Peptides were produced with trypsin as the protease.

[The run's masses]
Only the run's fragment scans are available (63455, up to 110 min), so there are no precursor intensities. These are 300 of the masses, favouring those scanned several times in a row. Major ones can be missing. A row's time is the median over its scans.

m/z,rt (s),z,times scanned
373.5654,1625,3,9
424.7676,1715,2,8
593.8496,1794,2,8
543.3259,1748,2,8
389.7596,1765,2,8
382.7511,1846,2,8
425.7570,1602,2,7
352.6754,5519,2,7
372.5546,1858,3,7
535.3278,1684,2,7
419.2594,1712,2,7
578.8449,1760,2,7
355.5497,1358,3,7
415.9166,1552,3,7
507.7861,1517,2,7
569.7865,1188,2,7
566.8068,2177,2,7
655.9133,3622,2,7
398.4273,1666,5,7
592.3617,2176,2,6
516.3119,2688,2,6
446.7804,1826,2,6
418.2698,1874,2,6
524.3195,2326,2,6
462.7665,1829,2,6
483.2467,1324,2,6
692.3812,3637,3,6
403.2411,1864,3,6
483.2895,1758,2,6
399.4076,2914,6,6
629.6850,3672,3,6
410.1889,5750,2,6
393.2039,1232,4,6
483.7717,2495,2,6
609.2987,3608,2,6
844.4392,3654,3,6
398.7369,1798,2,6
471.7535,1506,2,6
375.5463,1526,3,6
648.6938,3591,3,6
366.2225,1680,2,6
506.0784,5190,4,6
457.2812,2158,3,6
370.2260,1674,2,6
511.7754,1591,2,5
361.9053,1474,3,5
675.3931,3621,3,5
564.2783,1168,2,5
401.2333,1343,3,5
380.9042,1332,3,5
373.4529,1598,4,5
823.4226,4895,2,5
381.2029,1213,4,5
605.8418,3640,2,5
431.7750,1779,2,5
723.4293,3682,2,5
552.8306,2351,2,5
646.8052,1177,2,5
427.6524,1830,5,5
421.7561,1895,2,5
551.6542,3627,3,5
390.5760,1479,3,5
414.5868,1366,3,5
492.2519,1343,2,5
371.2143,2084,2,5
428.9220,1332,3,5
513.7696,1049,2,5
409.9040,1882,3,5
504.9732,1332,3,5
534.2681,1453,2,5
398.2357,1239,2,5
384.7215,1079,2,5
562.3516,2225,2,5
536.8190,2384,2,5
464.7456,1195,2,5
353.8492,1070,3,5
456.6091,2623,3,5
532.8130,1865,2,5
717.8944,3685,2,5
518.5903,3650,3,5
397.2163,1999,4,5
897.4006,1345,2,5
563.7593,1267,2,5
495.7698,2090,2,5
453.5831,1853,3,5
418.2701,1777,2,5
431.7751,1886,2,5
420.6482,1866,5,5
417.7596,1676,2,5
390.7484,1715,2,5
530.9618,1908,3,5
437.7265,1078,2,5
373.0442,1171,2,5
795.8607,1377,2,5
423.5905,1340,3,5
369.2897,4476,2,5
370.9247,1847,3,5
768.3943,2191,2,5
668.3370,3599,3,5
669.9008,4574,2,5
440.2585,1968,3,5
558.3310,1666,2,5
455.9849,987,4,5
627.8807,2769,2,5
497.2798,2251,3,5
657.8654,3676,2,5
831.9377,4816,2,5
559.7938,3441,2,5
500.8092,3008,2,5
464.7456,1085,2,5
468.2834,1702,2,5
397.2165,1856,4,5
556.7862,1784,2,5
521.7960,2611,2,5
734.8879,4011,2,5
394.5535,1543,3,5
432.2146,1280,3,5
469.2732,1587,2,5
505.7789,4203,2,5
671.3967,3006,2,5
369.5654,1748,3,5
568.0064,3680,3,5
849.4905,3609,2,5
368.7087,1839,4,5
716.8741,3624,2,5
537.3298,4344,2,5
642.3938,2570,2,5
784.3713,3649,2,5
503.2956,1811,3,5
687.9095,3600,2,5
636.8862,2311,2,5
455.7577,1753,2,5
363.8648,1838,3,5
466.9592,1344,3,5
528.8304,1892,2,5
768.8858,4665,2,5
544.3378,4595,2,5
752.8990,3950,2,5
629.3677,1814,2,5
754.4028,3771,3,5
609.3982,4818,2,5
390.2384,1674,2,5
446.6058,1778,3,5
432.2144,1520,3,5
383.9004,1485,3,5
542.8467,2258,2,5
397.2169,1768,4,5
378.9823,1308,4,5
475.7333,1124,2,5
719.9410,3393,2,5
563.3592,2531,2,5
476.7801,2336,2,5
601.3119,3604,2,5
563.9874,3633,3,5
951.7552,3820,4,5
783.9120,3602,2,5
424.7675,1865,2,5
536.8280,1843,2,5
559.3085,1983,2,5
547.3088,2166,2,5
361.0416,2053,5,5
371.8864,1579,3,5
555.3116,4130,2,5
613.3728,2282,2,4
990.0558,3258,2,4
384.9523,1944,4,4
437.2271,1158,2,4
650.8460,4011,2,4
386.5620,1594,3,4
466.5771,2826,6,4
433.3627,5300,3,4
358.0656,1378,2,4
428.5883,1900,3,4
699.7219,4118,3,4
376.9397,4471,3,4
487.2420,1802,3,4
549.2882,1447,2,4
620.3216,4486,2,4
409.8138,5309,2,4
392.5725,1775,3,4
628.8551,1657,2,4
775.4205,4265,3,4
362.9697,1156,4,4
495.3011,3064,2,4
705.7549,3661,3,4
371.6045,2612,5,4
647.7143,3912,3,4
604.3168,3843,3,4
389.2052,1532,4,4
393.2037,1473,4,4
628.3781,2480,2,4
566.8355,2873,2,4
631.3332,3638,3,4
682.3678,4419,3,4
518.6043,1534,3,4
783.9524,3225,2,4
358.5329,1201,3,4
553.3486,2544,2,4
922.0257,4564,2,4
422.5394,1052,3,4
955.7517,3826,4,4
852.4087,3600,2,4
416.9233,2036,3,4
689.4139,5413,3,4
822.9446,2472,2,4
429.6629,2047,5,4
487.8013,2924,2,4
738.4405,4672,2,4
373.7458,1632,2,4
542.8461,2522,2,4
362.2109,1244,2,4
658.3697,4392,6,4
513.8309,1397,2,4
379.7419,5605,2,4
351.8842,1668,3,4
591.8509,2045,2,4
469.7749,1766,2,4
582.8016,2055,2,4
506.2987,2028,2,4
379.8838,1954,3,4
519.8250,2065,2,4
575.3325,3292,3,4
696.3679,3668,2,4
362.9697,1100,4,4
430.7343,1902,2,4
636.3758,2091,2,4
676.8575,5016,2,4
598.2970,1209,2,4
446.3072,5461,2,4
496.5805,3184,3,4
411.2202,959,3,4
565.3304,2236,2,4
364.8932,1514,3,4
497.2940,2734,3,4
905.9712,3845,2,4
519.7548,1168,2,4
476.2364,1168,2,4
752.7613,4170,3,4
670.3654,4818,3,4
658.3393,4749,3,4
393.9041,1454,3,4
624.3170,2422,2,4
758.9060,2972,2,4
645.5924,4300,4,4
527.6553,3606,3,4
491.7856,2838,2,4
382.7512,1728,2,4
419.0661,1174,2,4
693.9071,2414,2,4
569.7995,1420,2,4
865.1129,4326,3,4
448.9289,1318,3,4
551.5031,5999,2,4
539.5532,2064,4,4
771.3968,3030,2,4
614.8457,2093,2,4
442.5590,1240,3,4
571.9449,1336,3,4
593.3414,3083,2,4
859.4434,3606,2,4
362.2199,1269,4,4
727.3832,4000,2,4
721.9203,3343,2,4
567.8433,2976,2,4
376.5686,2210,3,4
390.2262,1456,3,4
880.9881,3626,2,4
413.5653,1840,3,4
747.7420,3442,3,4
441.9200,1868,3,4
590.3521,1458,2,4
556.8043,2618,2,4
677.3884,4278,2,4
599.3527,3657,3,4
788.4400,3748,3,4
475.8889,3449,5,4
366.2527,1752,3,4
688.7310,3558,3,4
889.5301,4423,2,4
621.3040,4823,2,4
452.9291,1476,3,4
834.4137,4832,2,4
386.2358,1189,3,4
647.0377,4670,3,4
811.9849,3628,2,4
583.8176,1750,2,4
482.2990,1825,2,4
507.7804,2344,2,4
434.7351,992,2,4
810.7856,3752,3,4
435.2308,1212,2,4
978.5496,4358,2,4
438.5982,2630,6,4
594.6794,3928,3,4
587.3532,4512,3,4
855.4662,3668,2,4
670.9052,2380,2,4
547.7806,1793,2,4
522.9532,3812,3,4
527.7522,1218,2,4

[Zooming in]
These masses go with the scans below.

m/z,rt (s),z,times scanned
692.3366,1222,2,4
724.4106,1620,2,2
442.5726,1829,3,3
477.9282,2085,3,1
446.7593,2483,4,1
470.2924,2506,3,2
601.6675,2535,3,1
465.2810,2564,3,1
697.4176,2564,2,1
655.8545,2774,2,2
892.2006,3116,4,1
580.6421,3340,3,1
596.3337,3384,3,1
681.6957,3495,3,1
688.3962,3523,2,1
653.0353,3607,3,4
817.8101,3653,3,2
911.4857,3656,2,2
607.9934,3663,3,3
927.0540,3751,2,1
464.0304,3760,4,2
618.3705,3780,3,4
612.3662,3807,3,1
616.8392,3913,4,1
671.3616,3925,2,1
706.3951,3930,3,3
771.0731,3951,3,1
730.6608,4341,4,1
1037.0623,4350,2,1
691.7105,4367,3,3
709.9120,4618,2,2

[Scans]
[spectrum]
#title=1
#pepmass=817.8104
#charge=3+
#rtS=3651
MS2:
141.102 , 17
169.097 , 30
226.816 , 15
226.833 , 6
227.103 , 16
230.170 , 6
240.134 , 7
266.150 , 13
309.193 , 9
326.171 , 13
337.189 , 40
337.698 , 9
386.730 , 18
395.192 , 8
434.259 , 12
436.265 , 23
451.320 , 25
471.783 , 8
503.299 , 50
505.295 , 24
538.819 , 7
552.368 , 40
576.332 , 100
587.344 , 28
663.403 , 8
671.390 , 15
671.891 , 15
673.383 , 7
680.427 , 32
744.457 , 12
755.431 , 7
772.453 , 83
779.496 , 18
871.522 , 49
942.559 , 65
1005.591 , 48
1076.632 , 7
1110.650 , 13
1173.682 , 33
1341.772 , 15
Peak assignments: 451.320 = y(1)+ +K(tmtpro); 552.368 = y(2)+ +T; 680.427 = y(3)+ +Q; 779.496 = y(4)+ +V; 1005.591 = y(6)+ +PE; 503.299 = y(6)++; 1076.632 = y(7)+ +A; 538.819 = y(7)++; 1173.682 = y(8)+ +P; 587.344 = y(8)++; 1341.772 = y(10)+ +PA; 671.390 = y(10)++; 755.431 = y(12)++ +PA; 434.259 = b(1)+ +(tmtpro)-E; 505.295 = b(2)+ +A; 576.332 = b(3)+ +A; 673.383 = b(4)+ +P; 772.453 = b(5)+ +V; 871.522 = b(6)+ +V; 942.559 = b(7)+ +A; 1110.650 = b(9)+ +PA; 663.403 = y(3)-NH3+; 744.457 = a(5)+; 141.102 = internal-AP-CO; 169.097 = internal-AP; 227.103 = internal-PE; 240.134 = internal-AAP; 266.150 = internal-PAP; 326.171 = internal-PEV; 337.189 = internal-APAP; 395.192 = internal-PAPE; 671.891 = y(10)++ M+1
Assignment: (tmtpro)-EAAPVVAPAPAPAPEVQTK(tmtpro) (99%)

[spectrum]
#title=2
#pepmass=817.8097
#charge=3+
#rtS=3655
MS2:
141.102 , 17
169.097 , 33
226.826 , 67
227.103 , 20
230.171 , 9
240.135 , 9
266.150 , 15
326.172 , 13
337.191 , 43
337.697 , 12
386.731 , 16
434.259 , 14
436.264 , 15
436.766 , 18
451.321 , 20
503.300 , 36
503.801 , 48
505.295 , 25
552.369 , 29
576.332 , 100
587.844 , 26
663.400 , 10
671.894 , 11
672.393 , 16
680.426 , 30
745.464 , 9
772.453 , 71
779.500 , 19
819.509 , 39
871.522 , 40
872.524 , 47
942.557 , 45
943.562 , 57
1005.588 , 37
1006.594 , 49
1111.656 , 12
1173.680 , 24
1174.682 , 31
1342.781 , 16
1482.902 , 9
Same precursor as scan 1 and at about the same time. Recurring here: scan 1's b(7)+, y(1)+, y(2)+, y(3)+, y(4)+, y(6)+, y(6)++ and y(8)+.
Peak assignments: 451.321 = y(1)+ +K(tmtpro); 552.369 = y(2)+ +T; 680.426 = y(3)+ +Q; 779.500 = y(4)+ +V; 1005.588 = y(6)+ +PE; 503.300 = y(6)++; 1173.680 = y(8)+ +PA; 434.259 = b(1)+ +(tmtpro)-E; 505.295 = b(2)+ +A; 576.332 = b(3)+ +A; 772.453 = b(5)+ +PV; 871.522 = b(6)+ +V; 942.557 = b(7)+ +A; 663.400 = y(3)-NH3+; 141.102 = internal-AP-CO; 169.097 = internal-AP; 227.103 = internal-PE; 240.135 = internal-AAP; 266.150 = internal-PAP; 326.172 = internal-PEV; 1174.682 = y(8)+ M+1
Assignment: (tmtpro)-EAAPVVAPAPAPAPEVQTK(tmtpro) (99%)

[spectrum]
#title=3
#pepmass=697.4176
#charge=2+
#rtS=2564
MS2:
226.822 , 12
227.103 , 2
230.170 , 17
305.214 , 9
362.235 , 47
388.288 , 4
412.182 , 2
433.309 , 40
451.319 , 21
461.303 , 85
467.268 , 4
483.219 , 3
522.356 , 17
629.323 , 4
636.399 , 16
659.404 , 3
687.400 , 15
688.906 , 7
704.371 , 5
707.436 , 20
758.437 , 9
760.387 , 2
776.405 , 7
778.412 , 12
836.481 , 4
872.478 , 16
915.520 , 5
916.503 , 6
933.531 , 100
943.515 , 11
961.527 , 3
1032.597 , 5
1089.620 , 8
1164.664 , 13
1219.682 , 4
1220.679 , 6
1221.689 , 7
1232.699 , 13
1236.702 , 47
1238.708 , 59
Peak assignments: 451.319 = y(1)+ +K(tmtpro); 522.356 = y(2)+ +A; 636.399 = y(3)+ +N; 707.436 = y(4)+ +A; 836.481 = y(5)+ +E; 933.531 = y(6)+ +P; 467.268 = y(6)++; 1032.597 = y(7)+ +V; 362.235 = b(1)+ +(tmtpro)-G; 461.303 = b(2)+ +V; 687.400 = b(4)+ +PE; 758.437 = b(5)+ +A; 872.478 = b(6)+ +N; 943.515 = b(7)+ +A; 915.520 = y(6)-H2O+; 916.503 = y(6)-NH3+; 433.309 = a(2)+; 659.404 = a(4)+; 688.906 = precursor-NH3++; 227.103 = internal-PE; 412.182 = internal-PEAN; 483.219 = internal-PEANA; 305.214 = tag ion
Assignment: (tmtpro)-GVPEANAK(tmtpro) (99%)

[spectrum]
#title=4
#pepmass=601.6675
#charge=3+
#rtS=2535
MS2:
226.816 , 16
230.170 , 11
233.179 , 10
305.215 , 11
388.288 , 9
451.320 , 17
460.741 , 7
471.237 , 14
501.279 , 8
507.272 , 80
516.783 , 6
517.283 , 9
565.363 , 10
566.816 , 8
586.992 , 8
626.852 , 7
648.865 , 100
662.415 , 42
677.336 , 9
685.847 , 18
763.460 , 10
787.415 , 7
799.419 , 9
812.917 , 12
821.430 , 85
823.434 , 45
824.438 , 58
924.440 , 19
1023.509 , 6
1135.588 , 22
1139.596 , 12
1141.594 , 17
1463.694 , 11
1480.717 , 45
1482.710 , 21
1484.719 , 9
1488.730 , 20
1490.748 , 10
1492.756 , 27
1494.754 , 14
Peak assignments: 451.320 = y(1)+ +K(tmtpro); 565.363 = y(2)+ +N; 662.415 = y(3)+ +P; 763.460 = y(4)+ +T; 648.865 = y(8)++; 507.272 = b(2)+ +(tmtpro)-SD; 471.237 = b(5)++ +YRD; 924.440 = b(5)-NH3+; 1023.509 = b(6)-NH3+; 305.215 = tag ion
Assignment: (tmtpro)-SDYRDVTPNK(tmtpro) (99%)

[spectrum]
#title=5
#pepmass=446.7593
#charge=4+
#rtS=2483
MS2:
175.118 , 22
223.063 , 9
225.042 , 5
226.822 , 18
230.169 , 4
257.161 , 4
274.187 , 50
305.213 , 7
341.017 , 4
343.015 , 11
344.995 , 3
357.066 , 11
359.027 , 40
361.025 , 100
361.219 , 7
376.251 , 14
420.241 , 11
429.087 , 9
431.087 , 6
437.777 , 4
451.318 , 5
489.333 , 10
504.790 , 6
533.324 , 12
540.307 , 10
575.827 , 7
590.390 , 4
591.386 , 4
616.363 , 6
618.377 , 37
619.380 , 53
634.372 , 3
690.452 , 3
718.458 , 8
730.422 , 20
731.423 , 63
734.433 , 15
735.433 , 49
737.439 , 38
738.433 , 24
Peak assignments: 451.318 = y(1)+ +K(tmtpro); 504.790 = y(6)++; 540.307 = y(7)++ +A; 575.827 = y(8)++ +A; 420.241 = b(1)+ +(tmtpro)-D; 533.324 = b(2)+ +L; 634.372 = b(3)+ +T; 590.390 = y(2)-NH3+; 690.452 = y(3)-H2O+; 616.363 = b(3)-H2O+; 305.213 = tag ion
Assignment: (tmtpro)-DLTAADGQTRK(tmtpro) (90%)

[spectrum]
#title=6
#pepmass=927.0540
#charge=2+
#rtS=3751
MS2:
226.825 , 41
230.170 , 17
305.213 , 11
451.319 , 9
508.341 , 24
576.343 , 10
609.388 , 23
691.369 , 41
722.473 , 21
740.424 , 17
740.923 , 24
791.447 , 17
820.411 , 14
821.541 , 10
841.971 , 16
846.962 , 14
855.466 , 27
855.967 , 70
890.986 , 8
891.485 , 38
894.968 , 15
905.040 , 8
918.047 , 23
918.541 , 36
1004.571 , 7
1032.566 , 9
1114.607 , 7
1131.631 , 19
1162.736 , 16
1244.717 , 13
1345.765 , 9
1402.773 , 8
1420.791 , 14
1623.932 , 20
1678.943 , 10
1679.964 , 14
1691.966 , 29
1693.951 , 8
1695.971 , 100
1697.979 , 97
Peak assignments: 451.319 = y(1)+ +K(tmtpro); 508.341 = y(2)+ +G; 609.388 = y(3)+ +T; 722.473 = y(4)+ +L; 821.541 = y(5)+ +V; 1162.736 = y(8)+ +EVI; 576.343 = b(2)+ +(tmtpro)-RD; 691.369 = b(3)+ +D; 820.411 = b(4)+ +E; 1032.566 = b(6)+ +VI; 1131.631 = b(7)+ +V; 1244.717 = b(8)+ +L; 1345.765 = b(9)+ +T; 1402.773 = b(10)+ +G; 1114.607 = b(7)-NH3+; 1004.571 = a(6)+; 918.047 = precursor-H2O++; 918.541 = precursor-NH3++; 305.213 = tag ion
Assignment: (tmtpro)-RDDEVIVLTGK(tmtpro) (99%)

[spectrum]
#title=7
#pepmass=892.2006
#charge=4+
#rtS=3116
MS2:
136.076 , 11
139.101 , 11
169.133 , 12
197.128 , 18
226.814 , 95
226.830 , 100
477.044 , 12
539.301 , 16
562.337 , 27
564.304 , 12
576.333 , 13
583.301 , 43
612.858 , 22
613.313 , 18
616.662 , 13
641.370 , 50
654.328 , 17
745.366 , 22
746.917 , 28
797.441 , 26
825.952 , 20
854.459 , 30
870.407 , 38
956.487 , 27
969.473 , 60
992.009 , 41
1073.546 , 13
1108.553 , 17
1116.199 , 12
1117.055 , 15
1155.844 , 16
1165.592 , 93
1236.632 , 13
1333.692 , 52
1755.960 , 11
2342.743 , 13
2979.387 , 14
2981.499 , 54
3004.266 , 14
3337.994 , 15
Peak assignments: 539.301 = y(4)+; 654.328 = y(5)+ +D; 870.407 = y(7)+ +TD; 969.473 = y(8)+ +V; 1165.592 = y(10)+ +PV; 583.301 = y(10)++; 1236.632 = y(11)+ +A; 1333.692 = y(12)+ +P; 576.333 = b(3)+ +(tmtpro)-VGD; 562.337 = b(5)++ +K(tmtpro)D; 612.858 = b(6)++ +T; 641.370 = b(7)++ +G; 746.917 = b(9)++ +PN; 797.441 = b(10)++ +T; 825.952 = b(11)++ +G; 854.459 = b(12)++ +G; 956.487 = b(14)++ +M(ox)G; 992.009 = b(15)++ +A; 1073.546 = b(16)++ +Y; 1117.055 = b(17)++ +S; 1108.553 = b(17)-NH3++; 169.133 = internal-PV-CO; 197.128 = internal-PV; 136.076 = immonium Y
Assignment: (tmtpro)-VGDK(tmtpro)DTGPNTGGM(ox)GAYSPAPVVTDDVHQR (99%)

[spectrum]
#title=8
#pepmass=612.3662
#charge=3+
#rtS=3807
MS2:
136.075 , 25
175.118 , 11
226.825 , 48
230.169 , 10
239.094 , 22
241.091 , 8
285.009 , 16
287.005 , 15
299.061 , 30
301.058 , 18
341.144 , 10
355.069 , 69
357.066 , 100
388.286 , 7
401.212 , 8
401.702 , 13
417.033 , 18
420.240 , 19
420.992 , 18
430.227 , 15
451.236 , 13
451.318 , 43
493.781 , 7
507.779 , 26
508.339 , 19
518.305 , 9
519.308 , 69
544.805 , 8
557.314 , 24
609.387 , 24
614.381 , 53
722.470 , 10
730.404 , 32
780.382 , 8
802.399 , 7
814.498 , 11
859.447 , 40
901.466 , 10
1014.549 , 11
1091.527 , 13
Peak assignments: 451.318 = y(1)+ +K(tmtpro); 508.339 = y(2)+ +G; 609.387 = y(3)+ +T; 722.470 = y(4)+ +L; 802.399 = b(4)+; 401.702 = b(4)++; 901.466 = b(5)+ +V; 451.236 = b(5)++; 1014.549 = b(6)+ +I; 507.779 = b(6)++; 557.314 = b(7)++ +V
Assignment: (tmtpro)-RD(-h2o)DEVIVLTGK(tmtpro) (35%); else (tmtpro)-RDD(-h2o)EVIVLTGK(tmtpro) (35%); else (tmtpro)-RDDE(-h2o)VIVLTGK(tmtpro) (15%)
Localization is not certain.

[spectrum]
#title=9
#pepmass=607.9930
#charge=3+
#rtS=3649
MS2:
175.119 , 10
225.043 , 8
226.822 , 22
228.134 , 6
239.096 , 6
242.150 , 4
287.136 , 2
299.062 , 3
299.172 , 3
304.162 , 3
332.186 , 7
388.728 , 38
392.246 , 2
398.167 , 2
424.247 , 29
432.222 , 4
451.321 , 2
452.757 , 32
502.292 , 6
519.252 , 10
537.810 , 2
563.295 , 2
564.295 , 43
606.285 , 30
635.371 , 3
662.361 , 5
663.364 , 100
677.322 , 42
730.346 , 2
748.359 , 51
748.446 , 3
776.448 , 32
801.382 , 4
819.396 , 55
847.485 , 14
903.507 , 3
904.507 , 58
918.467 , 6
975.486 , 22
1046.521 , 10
Peak assignments: 175.119 = y(1)+ +R; 304.162 = y(2)+ +E; 432.222 = y(3)+ +Q; 519.252 = y(4)+ +S; 606.285 = y(5)+ +S; 677.322 = y(6)+ +A; 748.359 = y(7)+ +A; 819.396 = y(8)+ +A; 918.467 = y(9)+ +V; 975.486 = y(10)+ +G; 1046.521 = y(11)+ +A; 392.246 = b(1)+ +(tmtpro)-S; 564.295 = b(3)+ +GD; 663.364 = b(4)+ +V; 776.448 = b(5)+ +L; 847.485 = b(6)+ +A; 904.507 = b(7)+ +G; 287.136 = y(2)-NH3+; 730.346 = y(7)-H2O+; 801.382 = y(8)-H2O+; 635.371 = a(4)+; 228.134 = internal-AGV; 242.150 = internal-LAG; 299.172 = internal-AGVA
Assignment: (tmtpro)-SGDVLAGVAAASSQER (99%)

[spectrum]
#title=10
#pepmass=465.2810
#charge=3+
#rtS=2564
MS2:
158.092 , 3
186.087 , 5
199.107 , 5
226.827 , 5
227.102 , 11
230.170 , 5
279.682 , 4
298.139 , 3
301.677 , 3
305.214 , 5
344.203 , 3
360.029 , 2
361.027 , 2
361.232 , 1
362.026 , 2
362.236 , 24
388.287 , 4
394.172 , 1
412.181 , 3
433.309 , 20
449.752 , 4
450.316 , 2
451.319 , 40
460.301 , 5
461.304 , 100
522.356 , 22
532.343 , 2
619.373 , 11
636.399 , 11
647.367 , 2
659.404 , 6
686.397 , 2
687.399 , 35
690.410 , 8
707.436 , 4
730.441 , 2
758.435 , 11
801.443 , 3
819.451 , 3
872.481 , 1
The same neutral mass as scan 3, in a different charge state and at about the same time. Recurring here: scan 3's b(2)+, b(4)+, b(5)+, b(6)+, y(1)+, y(2)+, y(3)+ and y(4)+.
Peak assignments: 451.319 = y(1)+ +K(tmtpro); 522.356 = y(2)+ +A; 636.399 = y(3)+ +N; 707.436 = y(4)+ +A; 362.236 = b(1)+ +(tmtpro)-G; 461.304 = b(2)+ +V; 687.399 = b(4)+ +PE; 758.435 = b(5)+ +A; 872.481 = b(6)+ +N; 619.373 = y(3)-NH3+; 690.410 = y(4)-NH3+; 819.451 = y(5)-NH3+; 433.309 = a(2)+; 659.404 = a(4)+; 730.441 = a(5)+; 158.092 = internal-AN-CO; 186.087 = internal-AN; 199.107 = internal-PE-CO; 227.102 = internal-PE; 298.139 = internal-PEA; 412.181 = internal-PEAN; 305.214 = tag ion
Assignment: (tmtpro)-GVPEANAK(tmtpro) (99%)

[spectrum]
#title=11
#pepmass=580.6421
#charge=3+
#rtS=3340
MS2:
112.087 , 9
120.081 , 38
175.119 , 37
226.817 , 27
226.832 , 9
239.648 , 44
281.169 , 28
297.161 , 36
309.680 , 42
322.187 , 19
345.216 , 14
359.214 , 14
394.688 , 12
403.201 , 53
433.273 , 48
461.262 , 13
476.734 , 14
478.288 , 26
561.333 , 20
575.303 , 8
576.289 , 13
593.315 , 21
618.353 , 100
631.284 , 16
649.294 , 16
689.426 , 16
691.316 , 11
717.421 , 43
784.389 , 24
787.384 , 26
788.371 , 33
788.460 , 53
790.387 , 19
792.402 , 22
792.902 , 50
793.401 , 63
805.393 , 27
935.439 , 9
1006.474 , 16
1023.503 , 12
Peak assignments: 175.119 = y(1)+ +R; 478.288 = y(3)+ +FR; 239.648 = y(3)++; 593.315 = y(4)+ +D; 297.161 = y(4)++; 805.393 = y(6)+ +PN(deam); 403.201 = y(6)++; 476.734 = y(7)++ +F; 1023.503 = y(8)+ +A; 433.273 = b(1)+ +(tmtpro)-Q; 561.333 = b(2)+ +Q; 618.353 = b(3)+ +G; 717.421 = b(4)+ +V; 788.460 = b(5)+ +A; 461.262 = y(3)-NH3+; 575.303 = y(4)-H2O+; 576.289 = y(4)-NH3+; 691.316 = y(5)-NH3+; 787.384 = y(6)-H2O+; 788.371 = y(6)-NH3+; 394.688 = y(6)-NH3++; 935.439 = y(7)-NH3+; 1006.474 = y(8)-NH3+; 689.426 = a(4)+; 631.284 = internal-PN(deam)DFR; 112.087 = immonium R-NH3; 120.081 = immonium F
Assignment: (tmtpro)-QQGVAFPN(deam)DFRR (99%)

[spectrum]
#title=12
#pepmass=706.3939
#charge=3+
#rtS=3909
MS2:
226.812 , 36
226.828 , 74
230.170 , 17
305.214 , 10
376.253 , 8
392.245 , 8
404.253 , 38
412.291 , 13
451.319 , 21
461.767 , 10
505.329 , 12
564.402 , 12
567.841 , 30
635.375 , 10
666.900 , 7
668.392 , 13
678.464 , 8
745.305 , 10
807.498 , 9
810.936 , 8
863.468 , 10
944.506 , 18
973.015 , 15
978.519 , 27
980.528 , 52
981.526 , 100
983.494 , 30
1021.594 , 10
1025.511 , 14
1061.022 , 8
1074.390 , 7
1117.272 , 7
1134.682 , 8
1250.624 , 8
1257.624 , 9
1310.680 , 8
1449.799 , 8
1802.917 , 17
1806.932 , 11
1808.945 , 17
Peak assignments: 807.498 = y(4)+; 404.253 = y(4)++; 461.767 = y(5)++ +D; 1021.594 = y(6)+ +V; 1134.682 = y(7)+ +L; 567.841 = y(7)++; 863.468 = y(12)++; 392.245 = b(1)+ +(tmtpro)-S; 505.329 = b(2)+ +L; 668.392 = b(3)+ +Y; 983.494 = b(6)+ +EAD; 1310.680 = b(9)+ +LVD; 305.214 = tag ion
Assignment: (tmtpro)-SLYEADLVDEAK(tmtpro)R (99%)

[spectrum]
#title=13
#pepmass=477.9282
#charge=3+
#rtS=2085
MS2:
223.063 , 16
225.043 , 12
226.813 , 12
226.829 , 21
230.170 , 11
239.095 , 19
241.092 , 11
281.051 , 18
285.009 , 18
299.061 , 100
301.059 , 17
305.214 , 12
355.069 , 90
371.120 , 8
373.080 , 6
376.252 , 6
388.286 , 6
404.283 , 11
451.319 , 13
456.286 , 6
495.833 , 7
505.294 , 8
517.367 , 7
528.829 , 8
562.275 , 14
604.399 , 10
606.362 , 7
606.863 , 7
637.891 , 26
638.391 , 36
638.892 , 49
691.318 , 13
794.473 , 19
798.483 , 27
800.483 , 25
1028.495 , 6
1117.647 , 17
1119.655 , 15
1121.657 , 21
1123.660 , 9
Peak assignments: 562.275 = y(4)+; 691.318 = y(5)+ +E; 1028.495 = y(8)+ +ISH; 404.283 = b(1)+ +(tmtpro)-V; 517.367 = b(2)+ +I; 604.399 = b(3)+ +S; 305.214 = tag ion
Assignment: (tmtpro)-VISHEQQMR (90%)

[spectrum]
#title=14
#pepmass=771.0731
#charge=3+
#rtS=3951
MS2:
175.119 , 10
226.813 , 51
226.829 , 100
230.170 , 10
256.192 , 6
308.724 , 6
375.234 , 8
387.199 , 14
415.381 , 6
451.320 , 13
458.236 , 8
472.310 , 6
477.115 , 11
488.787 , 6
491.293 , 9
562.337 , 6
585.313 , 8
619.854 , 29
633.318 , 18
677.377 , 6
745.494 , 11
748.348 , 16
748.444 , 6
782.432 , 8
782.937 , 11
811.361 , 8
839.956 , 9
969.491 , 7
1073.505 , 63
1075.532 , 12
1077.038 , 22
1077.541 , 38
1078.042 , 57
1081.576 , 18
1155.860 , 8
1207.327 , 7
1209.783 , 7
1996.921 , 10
Peak assignments: 175.119 = y(1)+ +R; 375.234 = y(3)+ +IS; 633.318 = y(5)+ +EE; 748.348 = y(6)+ +D; 1073.505 = y(9)+ +PLD; 491.293 = b(1)+ +(tmtpro)-W; 562.337 = b(2)+ +A; 619.854 = b(5)++ +K(tmtpro)ED; 782.432 = b(8)++ +PLD; 839.956 = b(9)++ +D; 677.377 = internal-K(tmtpro)ED; 782.937 = b(8)++ M+1
Assignment: (tmtpro)-WAK(tmtpro)EDPLDDEEISR (99%)

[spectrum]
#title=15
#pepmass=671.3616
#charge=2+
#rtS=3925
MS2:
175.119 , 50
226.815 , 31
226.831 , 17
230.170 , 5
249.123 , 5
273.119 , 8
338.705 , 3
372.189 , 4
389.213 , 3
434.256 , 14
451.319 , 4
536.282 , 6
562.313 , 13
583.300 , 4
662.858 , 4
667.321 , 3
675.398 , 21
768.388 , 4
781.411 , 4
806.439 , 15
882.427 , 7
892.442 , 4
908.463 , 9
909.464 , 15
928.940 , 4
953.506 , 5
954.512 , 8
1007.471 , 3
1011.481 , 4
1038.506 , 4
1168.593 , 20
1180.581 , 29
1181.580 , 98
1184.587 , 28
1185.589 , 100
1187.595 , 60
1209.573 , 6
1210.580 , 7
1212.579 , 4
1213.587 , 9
Peak assignments: 175.119 = y(1)+ +R; 389.213 = y(3)+ +VD; 536.282 = y(4)+ +F; 667.321 = y(5)+ +M; 908.463 = y(7)+ +QL; 434.256 = b(1)+ +(tmtpro)-E; 562.313 = b(2)+ +Q; 675.398 = b(3)+ +L; 806.439 = b(4)+ +M; 953.506 = b(5)+ +F; 273.119 = y(2)-NH3+; 372.189 = y(3)-NH3+
Assignment: (tmtpro)-EQLMFVDR (99%)

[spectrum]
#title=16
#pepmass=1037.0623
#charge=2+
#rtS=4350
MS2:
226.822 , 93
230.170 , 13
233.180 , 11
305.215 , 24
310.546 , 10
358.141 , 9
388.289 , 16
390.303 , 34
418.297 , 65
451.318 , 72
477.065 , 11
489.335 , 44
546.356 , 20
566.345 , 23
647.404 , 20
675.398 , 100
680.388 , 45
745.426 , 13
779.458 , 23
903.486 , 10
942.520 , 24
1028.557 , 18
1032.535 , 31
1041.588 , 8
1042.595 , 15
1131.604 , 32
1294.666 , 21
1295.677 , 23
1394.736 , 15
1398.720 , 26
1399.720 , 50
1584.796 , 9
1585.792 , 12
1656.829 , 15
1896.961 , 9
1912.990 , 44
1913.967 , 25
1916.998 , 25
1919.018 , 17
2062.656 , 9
Peak assignments: 451.318 = y(1)+ +K(tmtpro); 566.345 = y(2)+ +D; 680.388 = y(3)+ +N; 779.458 = y(4)+ +V; 942.520 = y(5)+ +Y; 1041.588 = y(6)+ +V; 1398.720 = y(9)+ +PME; 1584.796 = y(11)+ +GE; 418.297 = b(1)+ +(tmtpro)-L; 489.335 = b(2)+ +A; 546.356 = b(3)+ +G; 675.398 = b(4)+ +E; 903.486 = b(6)+ +PM; 1032.535 = b(7)+ +E; 1131.604 = b(8)+ +V; 1294.666 = b(9)+ +Y; 390.303 = a(1)+; 647.404 = a(4)+; 1028.557 = precursor-NH3++; 358.141 = internal-EPM; 305.215 = tag ion; 1295.677 = b(9)+ M+1; 1585.792 = y(11)+ M+1
Assignment: (tmtpro)-LAGEPMEVYVNDK(tmtpro) (99%)

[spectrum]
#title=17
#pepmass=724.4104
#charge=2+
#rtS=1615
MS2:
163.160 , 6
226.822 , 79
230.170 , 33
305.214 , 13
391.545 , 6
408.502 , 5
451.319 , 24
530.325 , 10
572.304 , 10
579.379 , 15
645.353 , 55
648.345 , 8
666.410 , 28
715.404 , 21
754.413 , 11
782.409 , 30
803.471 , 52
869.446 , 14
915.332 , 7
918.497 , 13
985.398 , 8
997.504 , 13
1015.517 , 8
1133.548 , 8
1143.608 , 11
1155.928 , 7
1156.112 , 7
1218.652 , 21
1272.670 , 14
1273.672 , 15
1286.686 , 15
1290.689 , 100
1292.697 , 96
Peak assignments: none made
Assignment: no confident match

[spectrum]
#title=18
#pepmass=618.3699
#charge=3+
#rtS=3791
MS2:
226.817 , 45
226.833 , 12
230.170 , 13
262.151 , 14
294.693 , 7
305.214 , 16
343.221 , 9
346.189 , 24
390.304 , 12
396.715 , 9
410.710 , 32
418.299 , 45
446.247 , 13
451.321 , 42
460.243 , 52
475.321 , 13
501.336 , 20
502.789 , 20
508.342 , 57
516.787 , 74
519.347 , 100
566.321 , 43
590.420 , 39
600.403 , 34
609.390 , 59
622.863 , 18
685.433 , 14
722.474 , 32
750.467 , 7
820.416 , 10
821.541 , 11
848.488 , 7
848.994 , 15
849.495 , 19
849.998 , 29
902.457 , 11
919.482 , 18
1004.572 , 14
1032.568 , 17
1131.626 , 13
Same neutral mass as scan 6, in a different charge state. Shared peaks include scan 6's b(4)+, b(6)+, b(7)+, y(1)+, y(2)+, y(3)+, y(4)+ and y(5)+.
Peak assignments: 451.321 = y(1)+ +K(tmtpro); 508.342 = y(2)+ +G; 609.390 = y(3)+ +T; 722.474 = y(4)+ +L; 821.541 = y(5)+ +V; 346.189 = b(3)++ +(tmtpro)-RDD; 820.416 = b(4)+ +E; 410.710 = b(4)++; 919.482 = b(5)+ +V; 460.243 = b(5)++; 1032.568 = b(6)+ +I; 516.787 = b(6)++; 1131.626 = b(7)+ +V; 566.321 = b(7)++; 622.863 = b(8)++ +L; 902.457 = b(5)-NH3+; 1004.572 = a(6)+; 305.214 = tag ion
Assignment: (tmtpro)-RDDEVIVLTGK(tmtpro) (99%)

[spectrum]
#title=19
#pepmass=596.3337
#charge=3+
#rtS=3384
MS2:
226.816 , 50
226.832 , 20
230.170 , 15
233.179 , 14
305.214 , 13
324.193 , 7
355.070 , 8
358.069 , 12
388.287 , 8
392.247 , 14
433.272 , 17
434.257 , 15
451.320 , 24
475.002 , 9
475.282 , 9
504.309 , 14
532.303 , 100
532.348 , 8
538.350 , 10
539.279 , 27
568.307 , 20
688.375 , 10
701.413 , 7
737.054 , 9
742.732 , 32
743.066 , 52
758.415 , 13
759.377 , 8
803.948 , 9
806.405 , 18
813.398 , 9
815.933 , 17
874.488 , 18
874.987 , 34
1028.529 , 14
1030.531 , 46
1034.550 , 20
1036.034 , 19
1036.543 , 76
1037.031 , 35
Peak assignments: none made
Assignment: no reliable match

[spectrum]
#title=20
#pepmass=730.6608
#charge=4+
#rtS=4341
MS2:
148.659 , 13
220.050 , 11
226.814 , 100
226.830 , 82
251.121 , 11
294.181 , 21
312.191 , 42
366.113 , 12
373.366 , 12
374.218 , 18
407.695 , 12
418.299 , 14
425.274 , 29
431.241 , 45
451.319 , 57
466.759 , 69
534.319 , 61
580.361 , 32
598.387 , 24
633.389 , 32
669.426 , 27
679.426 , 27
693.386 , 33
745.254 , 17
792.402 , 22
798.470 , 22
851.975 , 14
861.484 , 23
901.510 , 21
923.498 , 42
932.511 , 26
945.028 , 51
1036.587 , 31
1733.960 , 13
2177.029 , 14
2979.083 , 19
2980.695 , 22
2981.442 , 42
Peak assignments: 451.319 = y(1)+ +K(tmtpro); 598.387 = y(2)+ +F; 669.426 = y(3)+ +A; 798.470 = y(4)+ +E; 851.975 = y(9)++; 901.510 = y(10)++ +V; 945.028 = y(11)++ +S; 534.319 = b(2)+ +(tmtpro)-TQ; 633.389 = b(3)+ +V; 932.511 = b(6)+ +NNA; 792.402 = internal-DEK(tmtpro)D
Assignment: (tmtpro)-TQVNNAVSVDEK(tmtpro)DIEAFK(tmtpro) (99%)

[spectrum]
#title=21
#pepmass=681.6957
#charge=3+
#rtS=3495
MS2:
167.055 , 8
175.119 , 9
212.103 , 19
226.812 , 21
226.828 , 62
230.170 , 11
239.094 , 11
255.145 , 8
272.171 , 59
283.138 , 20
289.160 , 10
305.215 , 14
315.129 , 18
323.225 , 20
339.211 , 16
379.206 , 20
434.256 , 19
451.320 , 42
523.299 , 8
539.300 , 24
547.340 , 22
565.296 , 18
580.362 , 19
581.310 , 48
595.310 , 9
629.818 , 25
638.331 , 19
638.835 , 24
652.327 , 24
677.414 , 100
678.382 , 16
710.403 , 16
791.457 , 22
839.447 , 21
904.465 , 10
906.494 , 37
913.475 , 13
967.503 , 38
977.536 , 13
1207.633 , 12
Peak assignments: none made
Assignment: no peptide assigned

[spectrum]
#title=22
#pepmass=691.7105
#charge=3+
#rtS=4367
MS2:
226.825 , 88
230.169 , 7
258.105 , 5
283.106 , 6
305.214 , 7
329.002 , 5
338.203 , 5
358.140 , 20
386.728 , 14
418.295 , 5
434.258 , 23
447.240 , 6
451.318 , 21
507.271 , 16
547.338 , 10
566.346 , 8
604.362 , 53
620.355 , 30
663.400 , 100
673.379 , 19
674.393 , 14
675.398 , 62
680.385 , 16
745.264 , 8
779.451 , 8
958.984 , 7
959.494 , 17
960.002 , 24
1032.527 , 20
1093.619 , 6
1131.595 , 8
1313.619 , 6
Same neutral mass as scan 16, at another charge and at about the same time. Recurring here: that scan's b(1)+, b(4)+, b(7)+, b(8)+, y(1)+, y(2)+, y(3)+ and y(4)+.
Peak assignments: 451.318 = y(1)+ +K(tmtpro); 566.346 = y(2)+ +D; 680.385 = y(3)+ +N; 779.451 = y(4)+ +V; 418.295 = b(1)+ +(tmtpro)-L; 675.398 = b(4)+ +AGE; 1032.527 = b(7)+ +PME; 1131.595 = b(8)+ +V; 258.105 = internal-AGE; 358.140 = internal-EPM; 305.214 = tag ion
Assignment: (tmtpro)-LAGEPMEVYVNDK(tmtpro) (99%)

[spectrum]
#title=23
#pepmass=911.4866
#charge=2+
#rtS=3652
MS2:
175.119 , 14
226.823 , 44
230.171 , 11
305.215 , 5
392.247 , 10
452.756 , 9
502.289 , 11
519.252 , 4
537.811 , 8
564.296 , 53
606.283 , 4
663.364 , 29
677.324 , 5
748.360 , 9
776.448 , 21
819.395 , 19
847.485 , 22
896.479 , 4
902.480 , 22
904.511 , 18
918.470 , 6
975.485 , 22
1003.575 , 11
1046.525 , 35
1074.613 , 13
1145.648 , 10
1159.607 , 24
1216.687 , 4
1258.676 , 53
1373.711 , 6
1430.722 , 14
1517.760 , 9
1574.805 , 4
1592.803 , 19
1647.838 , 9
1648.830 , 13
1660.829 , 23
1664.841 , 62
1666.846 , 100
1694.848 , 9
Same neutral mass as scan 9, in a different charge state and at about the same time. The peaks in common include that scan's y(4)+, y(5)+, y(6)+, y(7)+, y(8)+, y(9)+, y(10)+ and y(11)+.
Peak assignments: 175.119 = y(1)+ +R; 519.252 = y(4)+ +SQE; 606.283 = y(5)+ +S; 677.324 = y(6)+ +A; 748.360 = y(7)+ +A; 819.395 = y(8)+ +A; 918.470 = y(9)+ +V; 975.485 = y(10)+ +G; 1046.525 = y(11)+ +A; 1159.607 = y(12)+ +L; 1258.676 = y(13)+ +V; 1373.711 = y(14)+ +D; 1430.722 = y(15)+ +G; 392.247 = b(1)+ +(tmtpro)-S; 564.296 = b(3)+ +GD; 663.364 = b(4)+ +V; 776.448 = b(5)+ +L; 847.485 = b(6)+ +A; 904.511 = b(7)+ +G; 1003.575 = b(8)+ +V; 1074.613 = b(9)+ +A; 1145.648 = b(10)+ +A; 1216.687 = b(11)+ +A; 1647.838 = b(15)+; 902.480 = precursor-H2O++; 305.215 = tag ion; 1648.830 = b(15)+ M+1
Assignment: (tmtpro)-SGDVLAGVAAASSQER (99%)

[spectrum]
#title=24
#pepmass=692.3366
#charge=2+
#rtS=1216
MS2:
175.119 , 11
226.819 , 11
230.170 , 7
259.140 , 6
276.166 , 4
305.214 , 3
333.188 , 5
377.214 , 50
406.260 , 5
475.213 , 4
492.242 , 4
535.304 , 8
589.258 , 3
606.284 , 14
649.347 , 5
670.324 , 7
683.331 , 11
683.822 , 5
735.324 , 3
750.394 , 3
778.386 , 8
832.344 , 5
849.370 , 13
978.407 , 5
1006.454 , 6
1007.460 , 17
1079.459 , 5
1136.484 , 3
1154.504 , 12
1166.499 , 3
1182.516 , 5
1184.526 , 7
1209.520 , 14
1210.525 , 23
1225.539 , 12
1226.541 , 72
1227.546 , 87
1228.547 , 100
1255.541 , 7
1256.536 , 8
Peak assignments: 175.119 = y(1)+ +R; 276.166 = y(2)+ +T; 377.214 = y(3)+ +T; 492.242 = y(4)+ +D; 606.284 = y(5)+ +N; 735.324 = y(6)+ +E; 849.370 = y(7)+ +N; 978.407 = y(8)+ +E; 406.260 = b(1)+ +(tmtpro)-T; 535.304 = b(2)+ +E; 649.347 = b(3)+ +N; 778.386 = b(4)+ +E; 1007.460 = b(6)+ +ND; 259.140 = y(2)-NH3+; 475.213 = y(4)-NH3+; 589.258 = y(5)-NH3+; 832.344 = y(7)-NH3+; 750.394 = a(4)+; 683.331 = precursor-H2O++; 683.822 = precursor-NH3++; 305.214 = tag ion
Assignment: (tmtpro)-TENENDTTR (99%)

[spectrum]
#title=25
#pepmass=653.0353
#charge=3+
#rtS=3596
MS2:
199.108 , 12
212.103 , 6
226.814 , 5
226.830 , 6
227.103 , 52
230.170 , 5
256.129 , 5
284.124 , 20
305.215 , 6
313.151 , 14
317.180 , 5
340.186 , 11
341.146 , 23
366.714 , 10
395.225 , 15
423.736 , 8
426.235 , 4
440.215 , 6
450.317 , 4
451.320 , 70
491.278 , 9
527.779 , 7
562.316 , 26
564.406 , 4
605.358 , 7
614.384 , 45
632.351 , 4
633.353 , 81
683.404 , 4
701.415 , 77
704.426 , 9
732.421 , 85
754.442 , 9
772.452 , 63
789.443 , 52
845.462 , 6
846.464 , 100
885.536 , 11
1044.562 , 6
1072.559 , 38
Peak assignments: 451.320 = y(1)+ +K(tmtpro); 614.384 = y(2)+ +Y; 701.415 = y(3)+ +S; 772.452 = y(4)+ +A; 885.536 = y(5)+ +I; 491.278 = b(2)+ +(tmtpro)-GE; 562.316 = b(3)+ +A; 633.353 = b(4)+ +A; 732.421 = b(5)+ +V; 789.443 = b(6)+ +G; 846.464 = b(7)+ +G; 1072.559 = b(9)+ +PE; 683.404 = y(3)-H2O+; 754.442 = y(4)-H2O+; 605.358 = a(4)+; 704.426 = a(5)+; 1044.562 = a(9)+; 199.108 = internal-PE-CO; 212.103 = internal-GGP; 227.103 = internal-PE; 284.124 = internal-GPE; 340.186 = internal-PEI; 341.146 = internal-GGPE; 305.215 = tag ion
Assignment: (tmtpro)-GEAAVGGPEIASYK(tmtpro) (99%)

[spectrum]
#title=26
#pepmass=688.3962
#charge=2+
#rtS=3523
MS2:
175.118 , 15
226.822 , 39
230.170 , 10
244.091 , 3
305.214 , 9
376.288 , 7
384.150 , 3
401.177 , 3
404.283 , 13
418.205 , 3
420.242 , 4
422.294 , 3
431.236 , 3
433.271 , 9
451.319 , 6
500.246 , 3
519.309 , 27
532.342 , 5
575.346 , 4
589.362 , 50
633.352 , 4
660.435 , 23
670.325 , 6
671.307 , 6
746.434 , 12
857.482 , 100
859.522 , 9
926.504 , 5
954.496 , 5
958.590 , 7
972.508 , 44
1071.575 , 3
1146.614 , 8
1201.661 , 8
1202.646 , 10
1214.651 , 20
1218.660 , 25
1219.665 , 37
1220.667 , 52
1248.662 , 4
Peak assignments: 175.118 = y(1)+ +R; 418.205 = y(3)+ +NE; 857.482 = y(7)+; 972.508 = y(8)+ +D; 404.283 = b(1)+ +(tmtpro)-V; 519.309 = b(2)+ +D; 958.590 = b(6)+; 1201.661 = b(8)+ +NE; 401.177 = y(3)-NH3+; 420.242 = y(7)-H2O++; 954.496 = y(8)-H2O+; 376.288 = a(1)+; 305.214 = tag ion
Assignment: (tmtpro)-VDVLINNER (40%)

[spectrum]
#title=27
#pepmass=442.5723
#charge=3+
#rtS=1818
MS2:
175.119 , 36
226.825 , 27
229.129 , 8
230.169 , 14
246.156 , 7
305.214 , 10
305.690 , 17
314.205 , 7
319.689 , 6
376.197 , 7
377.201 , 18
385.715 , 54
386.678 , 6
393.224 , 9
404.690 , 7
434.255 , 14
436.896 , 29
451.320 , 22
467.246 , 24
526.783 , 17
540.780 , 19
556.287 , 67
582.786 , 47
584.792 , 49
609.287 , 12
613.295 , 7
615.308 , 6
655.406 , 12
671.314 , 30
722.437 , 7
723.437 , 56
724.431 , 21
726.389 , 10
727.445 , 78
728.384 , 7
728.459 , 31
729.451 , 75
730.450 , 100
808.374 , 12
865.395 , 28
Peak assignments: 175.119 = y(1)+ +R; 246.156 = y(2)+ +A; 393.224 = y(3)+ +F; 556.287 = y(4)+ +Y; 671.314 = y(5)+ +D; 808.374 = y(6)+ +H; 404.690 = y(6)++; 865.395 = y(7)+ +G; 385.715 = b(4)++; 467.246 = b(5)++ +Y; 540.780 = b(6)++ +F; 229.129 = y(2)-NH3+; 376.197 = y(3)-NH3+; 319.689 = b(3)-NH3++; 377.201 = b(4)-NH3++; 436.896 = precursor-NH3+++; 305.214 = tag ion
Assignment: (tmtpro)-RGHDYFAR (99%)

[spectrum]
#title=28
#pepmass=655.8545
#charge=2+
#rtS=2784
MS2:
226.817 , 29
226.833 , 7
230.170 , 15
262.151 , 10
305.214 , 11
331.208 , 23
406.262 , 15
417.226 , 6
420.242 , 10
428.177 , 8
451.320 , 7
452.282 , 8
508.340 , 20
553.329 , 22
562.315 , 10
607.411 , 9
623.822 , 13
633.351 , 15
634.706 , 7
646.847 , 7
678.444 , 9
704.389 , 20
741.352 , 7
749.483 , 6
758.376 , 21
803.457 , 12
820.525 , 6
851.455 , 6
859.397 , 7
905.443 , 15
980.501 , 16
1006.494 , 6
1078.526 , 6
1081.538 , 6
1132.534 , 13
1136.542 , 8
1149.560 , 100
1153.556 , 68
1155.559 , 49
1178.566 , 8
Peak assignments: 331.208 = y(3)+ +VGR; 758.376 = y(7)+; 905.443 = y(8)+ +F; 406.262 = b(1)+ +(tmtpro)-T; 553.329 = b(2)+ +F; 851.455 = b(5)+ +PNS; 980.501 = b(6)+ +E; 741.352 = y(7)-NH3+; 646.847 = precursor-H2O++; 428.177 = internal-PNSE; 305.214 = tag ion
Assignment: (tmtpro)-TFPNSEVGR (98%)
Probable co-eluting peptide: (tmtpro)-DAAAAVGK(tmtpro), charge 2, m/z 655.90; its peaks: 451.320 = y(1)+; 508.340 = y(2)+; 562.315 = b(3)+; 607.411 = y(3)+; 633.351 = b(4)+; 678.444 = y(4)+; 704.389 = b(5)+; 749.483 = y(5)+; 803.457 = b(6)+; 820.525 = y(6)+

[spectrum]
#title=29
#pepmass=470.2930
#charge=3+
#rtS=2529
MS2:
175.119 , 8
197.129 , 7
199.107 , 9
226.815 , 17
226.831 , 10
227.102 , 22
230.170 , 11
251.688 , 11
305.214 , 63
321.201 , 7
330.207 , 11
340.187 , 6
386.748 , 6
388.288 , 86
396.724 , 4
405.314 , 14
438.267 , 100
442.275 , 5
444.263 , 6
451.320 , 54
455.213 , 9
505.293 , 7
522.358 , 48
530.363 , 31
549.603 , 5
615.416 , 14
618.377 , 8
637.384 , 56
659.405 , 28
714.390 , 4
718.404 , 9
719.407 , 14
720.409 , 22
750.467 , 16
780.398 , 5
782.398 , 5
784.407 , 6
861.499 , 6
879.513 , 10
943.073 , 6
Peak assignments: 451.320 = y(1)+ +K(tmtpro); 522.358 = y(2)+ +A; 637.384 = y(3)+ +D; 750.467 = y(4)+ +L; 879.513 = y(5)+ +E; 530.363 = b(2)+ +K(tmtpro)P; 659.405 = b(3)+ +E; 330.207 = b(3)++; 386.748 = b(4)++ +L; 444.263 = b(5)++ +D; 861.499 = y(5)-H2O+; 321.201 = b(3)-H2O++; 405.314 = a(1)+; 340.187 = internal-PEL; 455.213 = internal-PELD; 305.214 = tag ion
Assignment: K(tmtpro)PELDAK(tmtpro) (85%)

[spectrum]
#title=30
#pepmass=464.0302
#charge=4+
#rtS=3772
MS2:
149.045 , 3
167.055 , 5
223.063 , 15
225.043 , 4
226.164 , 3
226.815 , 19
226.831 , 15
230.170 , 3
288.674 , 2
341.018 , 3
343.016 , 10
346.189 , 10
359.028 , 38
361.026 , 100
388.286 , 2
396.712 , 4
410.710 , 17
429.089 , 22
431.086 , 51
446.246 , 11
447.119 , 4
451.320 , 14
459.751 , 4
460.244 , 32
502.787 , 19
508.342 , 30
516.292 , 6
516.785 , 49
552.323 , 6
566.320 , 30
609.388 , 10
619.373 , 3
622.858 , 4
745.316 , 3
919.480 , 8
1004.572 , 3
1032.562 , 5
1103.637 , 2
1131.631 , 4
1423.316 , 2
Same neutral mass as scan 6, at another charge and at about the same time. The peaks in common include scan 6's b(6)+, b(7)+, y(1)+, y(2)+ and y(3)+.
Peak assignments: 451.320 = y(1)+ +K(tmtpro); 226.164 = y(1)++; 508.342 = y(2)+ +G; 609.388 = y(3)+ +T; 288.674 = b(2)++ +(tmtpro)-RD; 346.189 = b(3)++ +D; 410.710 = b(4)++ +E; 919.480 = b(5)+ +V; 460.244 = b(5)++; 1032.562 = b(6)+ +I; 516.785 = b(6)++; 1131.631 = b(7)+ +V; 566.320 = b(7)++; 622.858 = b(8)++ +L; 1004.572 = a(6)+; 1103.637 = a(7)+
Assignment: (tmtpro)-RDDEVIVLTGK(tmtpro) (99%)

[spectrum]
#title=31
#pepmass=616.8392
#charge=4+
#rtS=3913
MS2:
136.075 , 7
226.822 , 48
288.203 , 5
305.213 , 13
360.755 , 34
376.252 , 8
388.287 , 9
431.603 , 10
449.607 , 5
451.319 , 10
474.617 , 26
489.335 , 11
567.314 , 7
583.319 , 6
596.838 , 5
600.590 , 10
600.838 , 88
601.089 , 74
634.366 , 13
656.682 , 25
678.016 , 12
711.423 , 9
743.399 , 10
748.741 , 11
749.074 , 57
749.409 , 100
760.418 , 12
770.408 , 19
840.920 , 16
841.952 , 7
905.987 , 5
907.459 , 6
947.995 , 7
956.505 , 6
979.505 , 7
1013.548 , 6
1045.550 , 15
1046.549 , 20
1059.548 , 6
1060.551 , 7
Peak assignments: 451.319 = y(1)+ +K(tmtpro); 360.755 = y(3)++ +LR; 431.603 = y(8)+++; 711.423 = y(9)++ +E; 474.617 = y(9)+++; 567.314 = y(11)+++ +YD; 376.252 = b(1)+ +(tmtpro)-A; 489.335 = b(2)+ +L; 760.418 = y(10)-NH3++; 841.952 = y(11)-NH3++; 905.987 = y(12)-H2O++; 979.505 = y(13)-H2O++; 600.838 = precursor-CH4SO++++; 136.075 = immonium Y; 305.213 = tag ion; 601.089 = precursor-CH4SO++++ M+1
Assignment: (tmtpro)-ALM(ox)EYDESLRSELRK(tmtpro) (99%)

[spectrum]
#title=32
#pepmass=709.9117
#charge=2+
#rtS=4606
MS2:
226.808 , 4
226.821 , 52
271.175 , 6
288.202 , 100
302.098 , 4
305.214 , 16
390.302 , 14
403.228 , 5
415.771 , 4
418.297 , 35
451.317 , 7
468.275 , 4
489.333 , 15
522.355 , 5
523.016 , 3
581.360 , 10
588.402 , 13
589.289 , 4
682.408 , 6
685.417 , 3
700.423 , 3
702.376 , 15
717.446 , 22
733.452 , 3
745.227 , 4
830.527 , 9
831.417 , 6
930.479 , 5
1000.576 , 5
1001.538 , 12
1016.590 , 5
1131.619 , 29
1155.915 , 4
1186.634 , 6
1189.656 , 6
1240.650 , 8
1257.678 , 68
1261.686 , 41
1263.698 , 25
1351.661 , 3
Peak assignments: 288.202 = y(2)+ +LR; 403.228 = y(3)+ +D; 589.289 = y(5)+ +GE; 702.376 = y(6)+ +L; 831.417 = y(7)+ +E; 930.479 = y(8)+ +V; 418.297 = b(1)+ +(tmtpro)-L; 489.333 = b(2)+ +A; 588.402 = b(3)+ +V; 717.446 = b(4)+ +E; 830.527 = b(5)+ +L; 1016.590 = b(7)+ +GE; 1131.619 = b(8)+ +D; 271.175 = y(2)-NH3+; 390.302 = a(1)+; 302.098 = internal-GED; 305.214 = tag ion
Assignment: (tmtpro)-LAVELGEDLR (99%)

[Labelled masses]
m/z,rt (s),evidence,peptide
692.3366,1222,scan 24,(tmtpro)-TENENDTTR
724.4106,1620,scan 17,unknown
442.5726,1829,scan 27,(tmtpro)-RGHDYFAR
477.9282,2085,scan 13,(tmtpro)-VISHEQQMR
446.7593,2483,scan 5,(tmtpro)-DLTAADGQTRK(tmtpro)
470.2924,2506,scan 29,K(tmtpro)PELDAK(tmtpro)
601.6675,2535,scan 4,(tmtpro)-SDYRDVTPNK(tmtpro)
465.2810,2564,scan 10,(tmtpro)-GVPEANAK(tmtpro)
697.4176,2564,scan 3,(tmtpro)-GVPEANAK(tmtpro)
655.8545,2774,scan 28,(tmtpro)-TFPNSEVGR
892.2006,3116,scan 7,(tmtpro)-VGDK(tmtpro)DTGPNTGGM(ox)GAYSPAPVVTDDVHQR
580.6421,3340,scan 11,(tmtpro)-QQGVAFPN(deam)DFRR
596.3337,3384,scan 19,unknown
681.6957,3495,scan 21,unknown
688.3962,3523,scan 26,(tmtpro)-VDVLINNER (only a guess)
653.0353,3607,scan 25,(tmtpro)-GEAAVGGPEIASYK(tmtpro)
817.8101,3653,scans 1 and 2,(tmtpro)-EAAPVVAPAPAPAPEVQTK(tmtpro)
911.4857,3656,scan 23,(tmtpro)-SGDVLAGVAAASSQER
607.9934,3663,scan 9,(tmtpro)-SGDVLAGVAAASSQER
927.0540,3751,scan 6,(tmtpro)-RDDEVIVLTGK(tmtpro)
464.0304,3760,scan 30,(tmtpro)-RDDEVIVLTGK(tmtpro)
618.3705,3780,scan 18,(tmtpro)-RDDEVIVLTGK(tmtpro)
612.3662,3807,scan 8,(tmtpro)-RD(-h2o)DEVIVLTGK(tmtpro) (site uncertain)
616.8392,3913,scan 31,(tmtpro)-ALM(ox)EYDESLRSELRK(tmtpro)
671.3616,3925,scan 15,(tmtpro)-EQLMFVDR
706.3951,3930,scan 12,(tmtpro)-SLYEADLVDEAK(tmtpro)R
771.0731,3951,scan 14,(tmtpro)-WAK(tmtpro)EDPLDDEEISR
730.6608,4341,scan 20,(tmtpro)-TQVNNAVSVDEK(tmtpro)DIEAFK(tmtpro)
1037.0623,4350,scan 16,(tmtpro)-LAGEPMEVYVNDK(tmtpro)
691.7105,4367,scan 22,(tmtpro)-LAGEPMEVYVNDK(tmtpro)
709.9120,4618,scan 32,(tmtpro)-LAVELGEDLR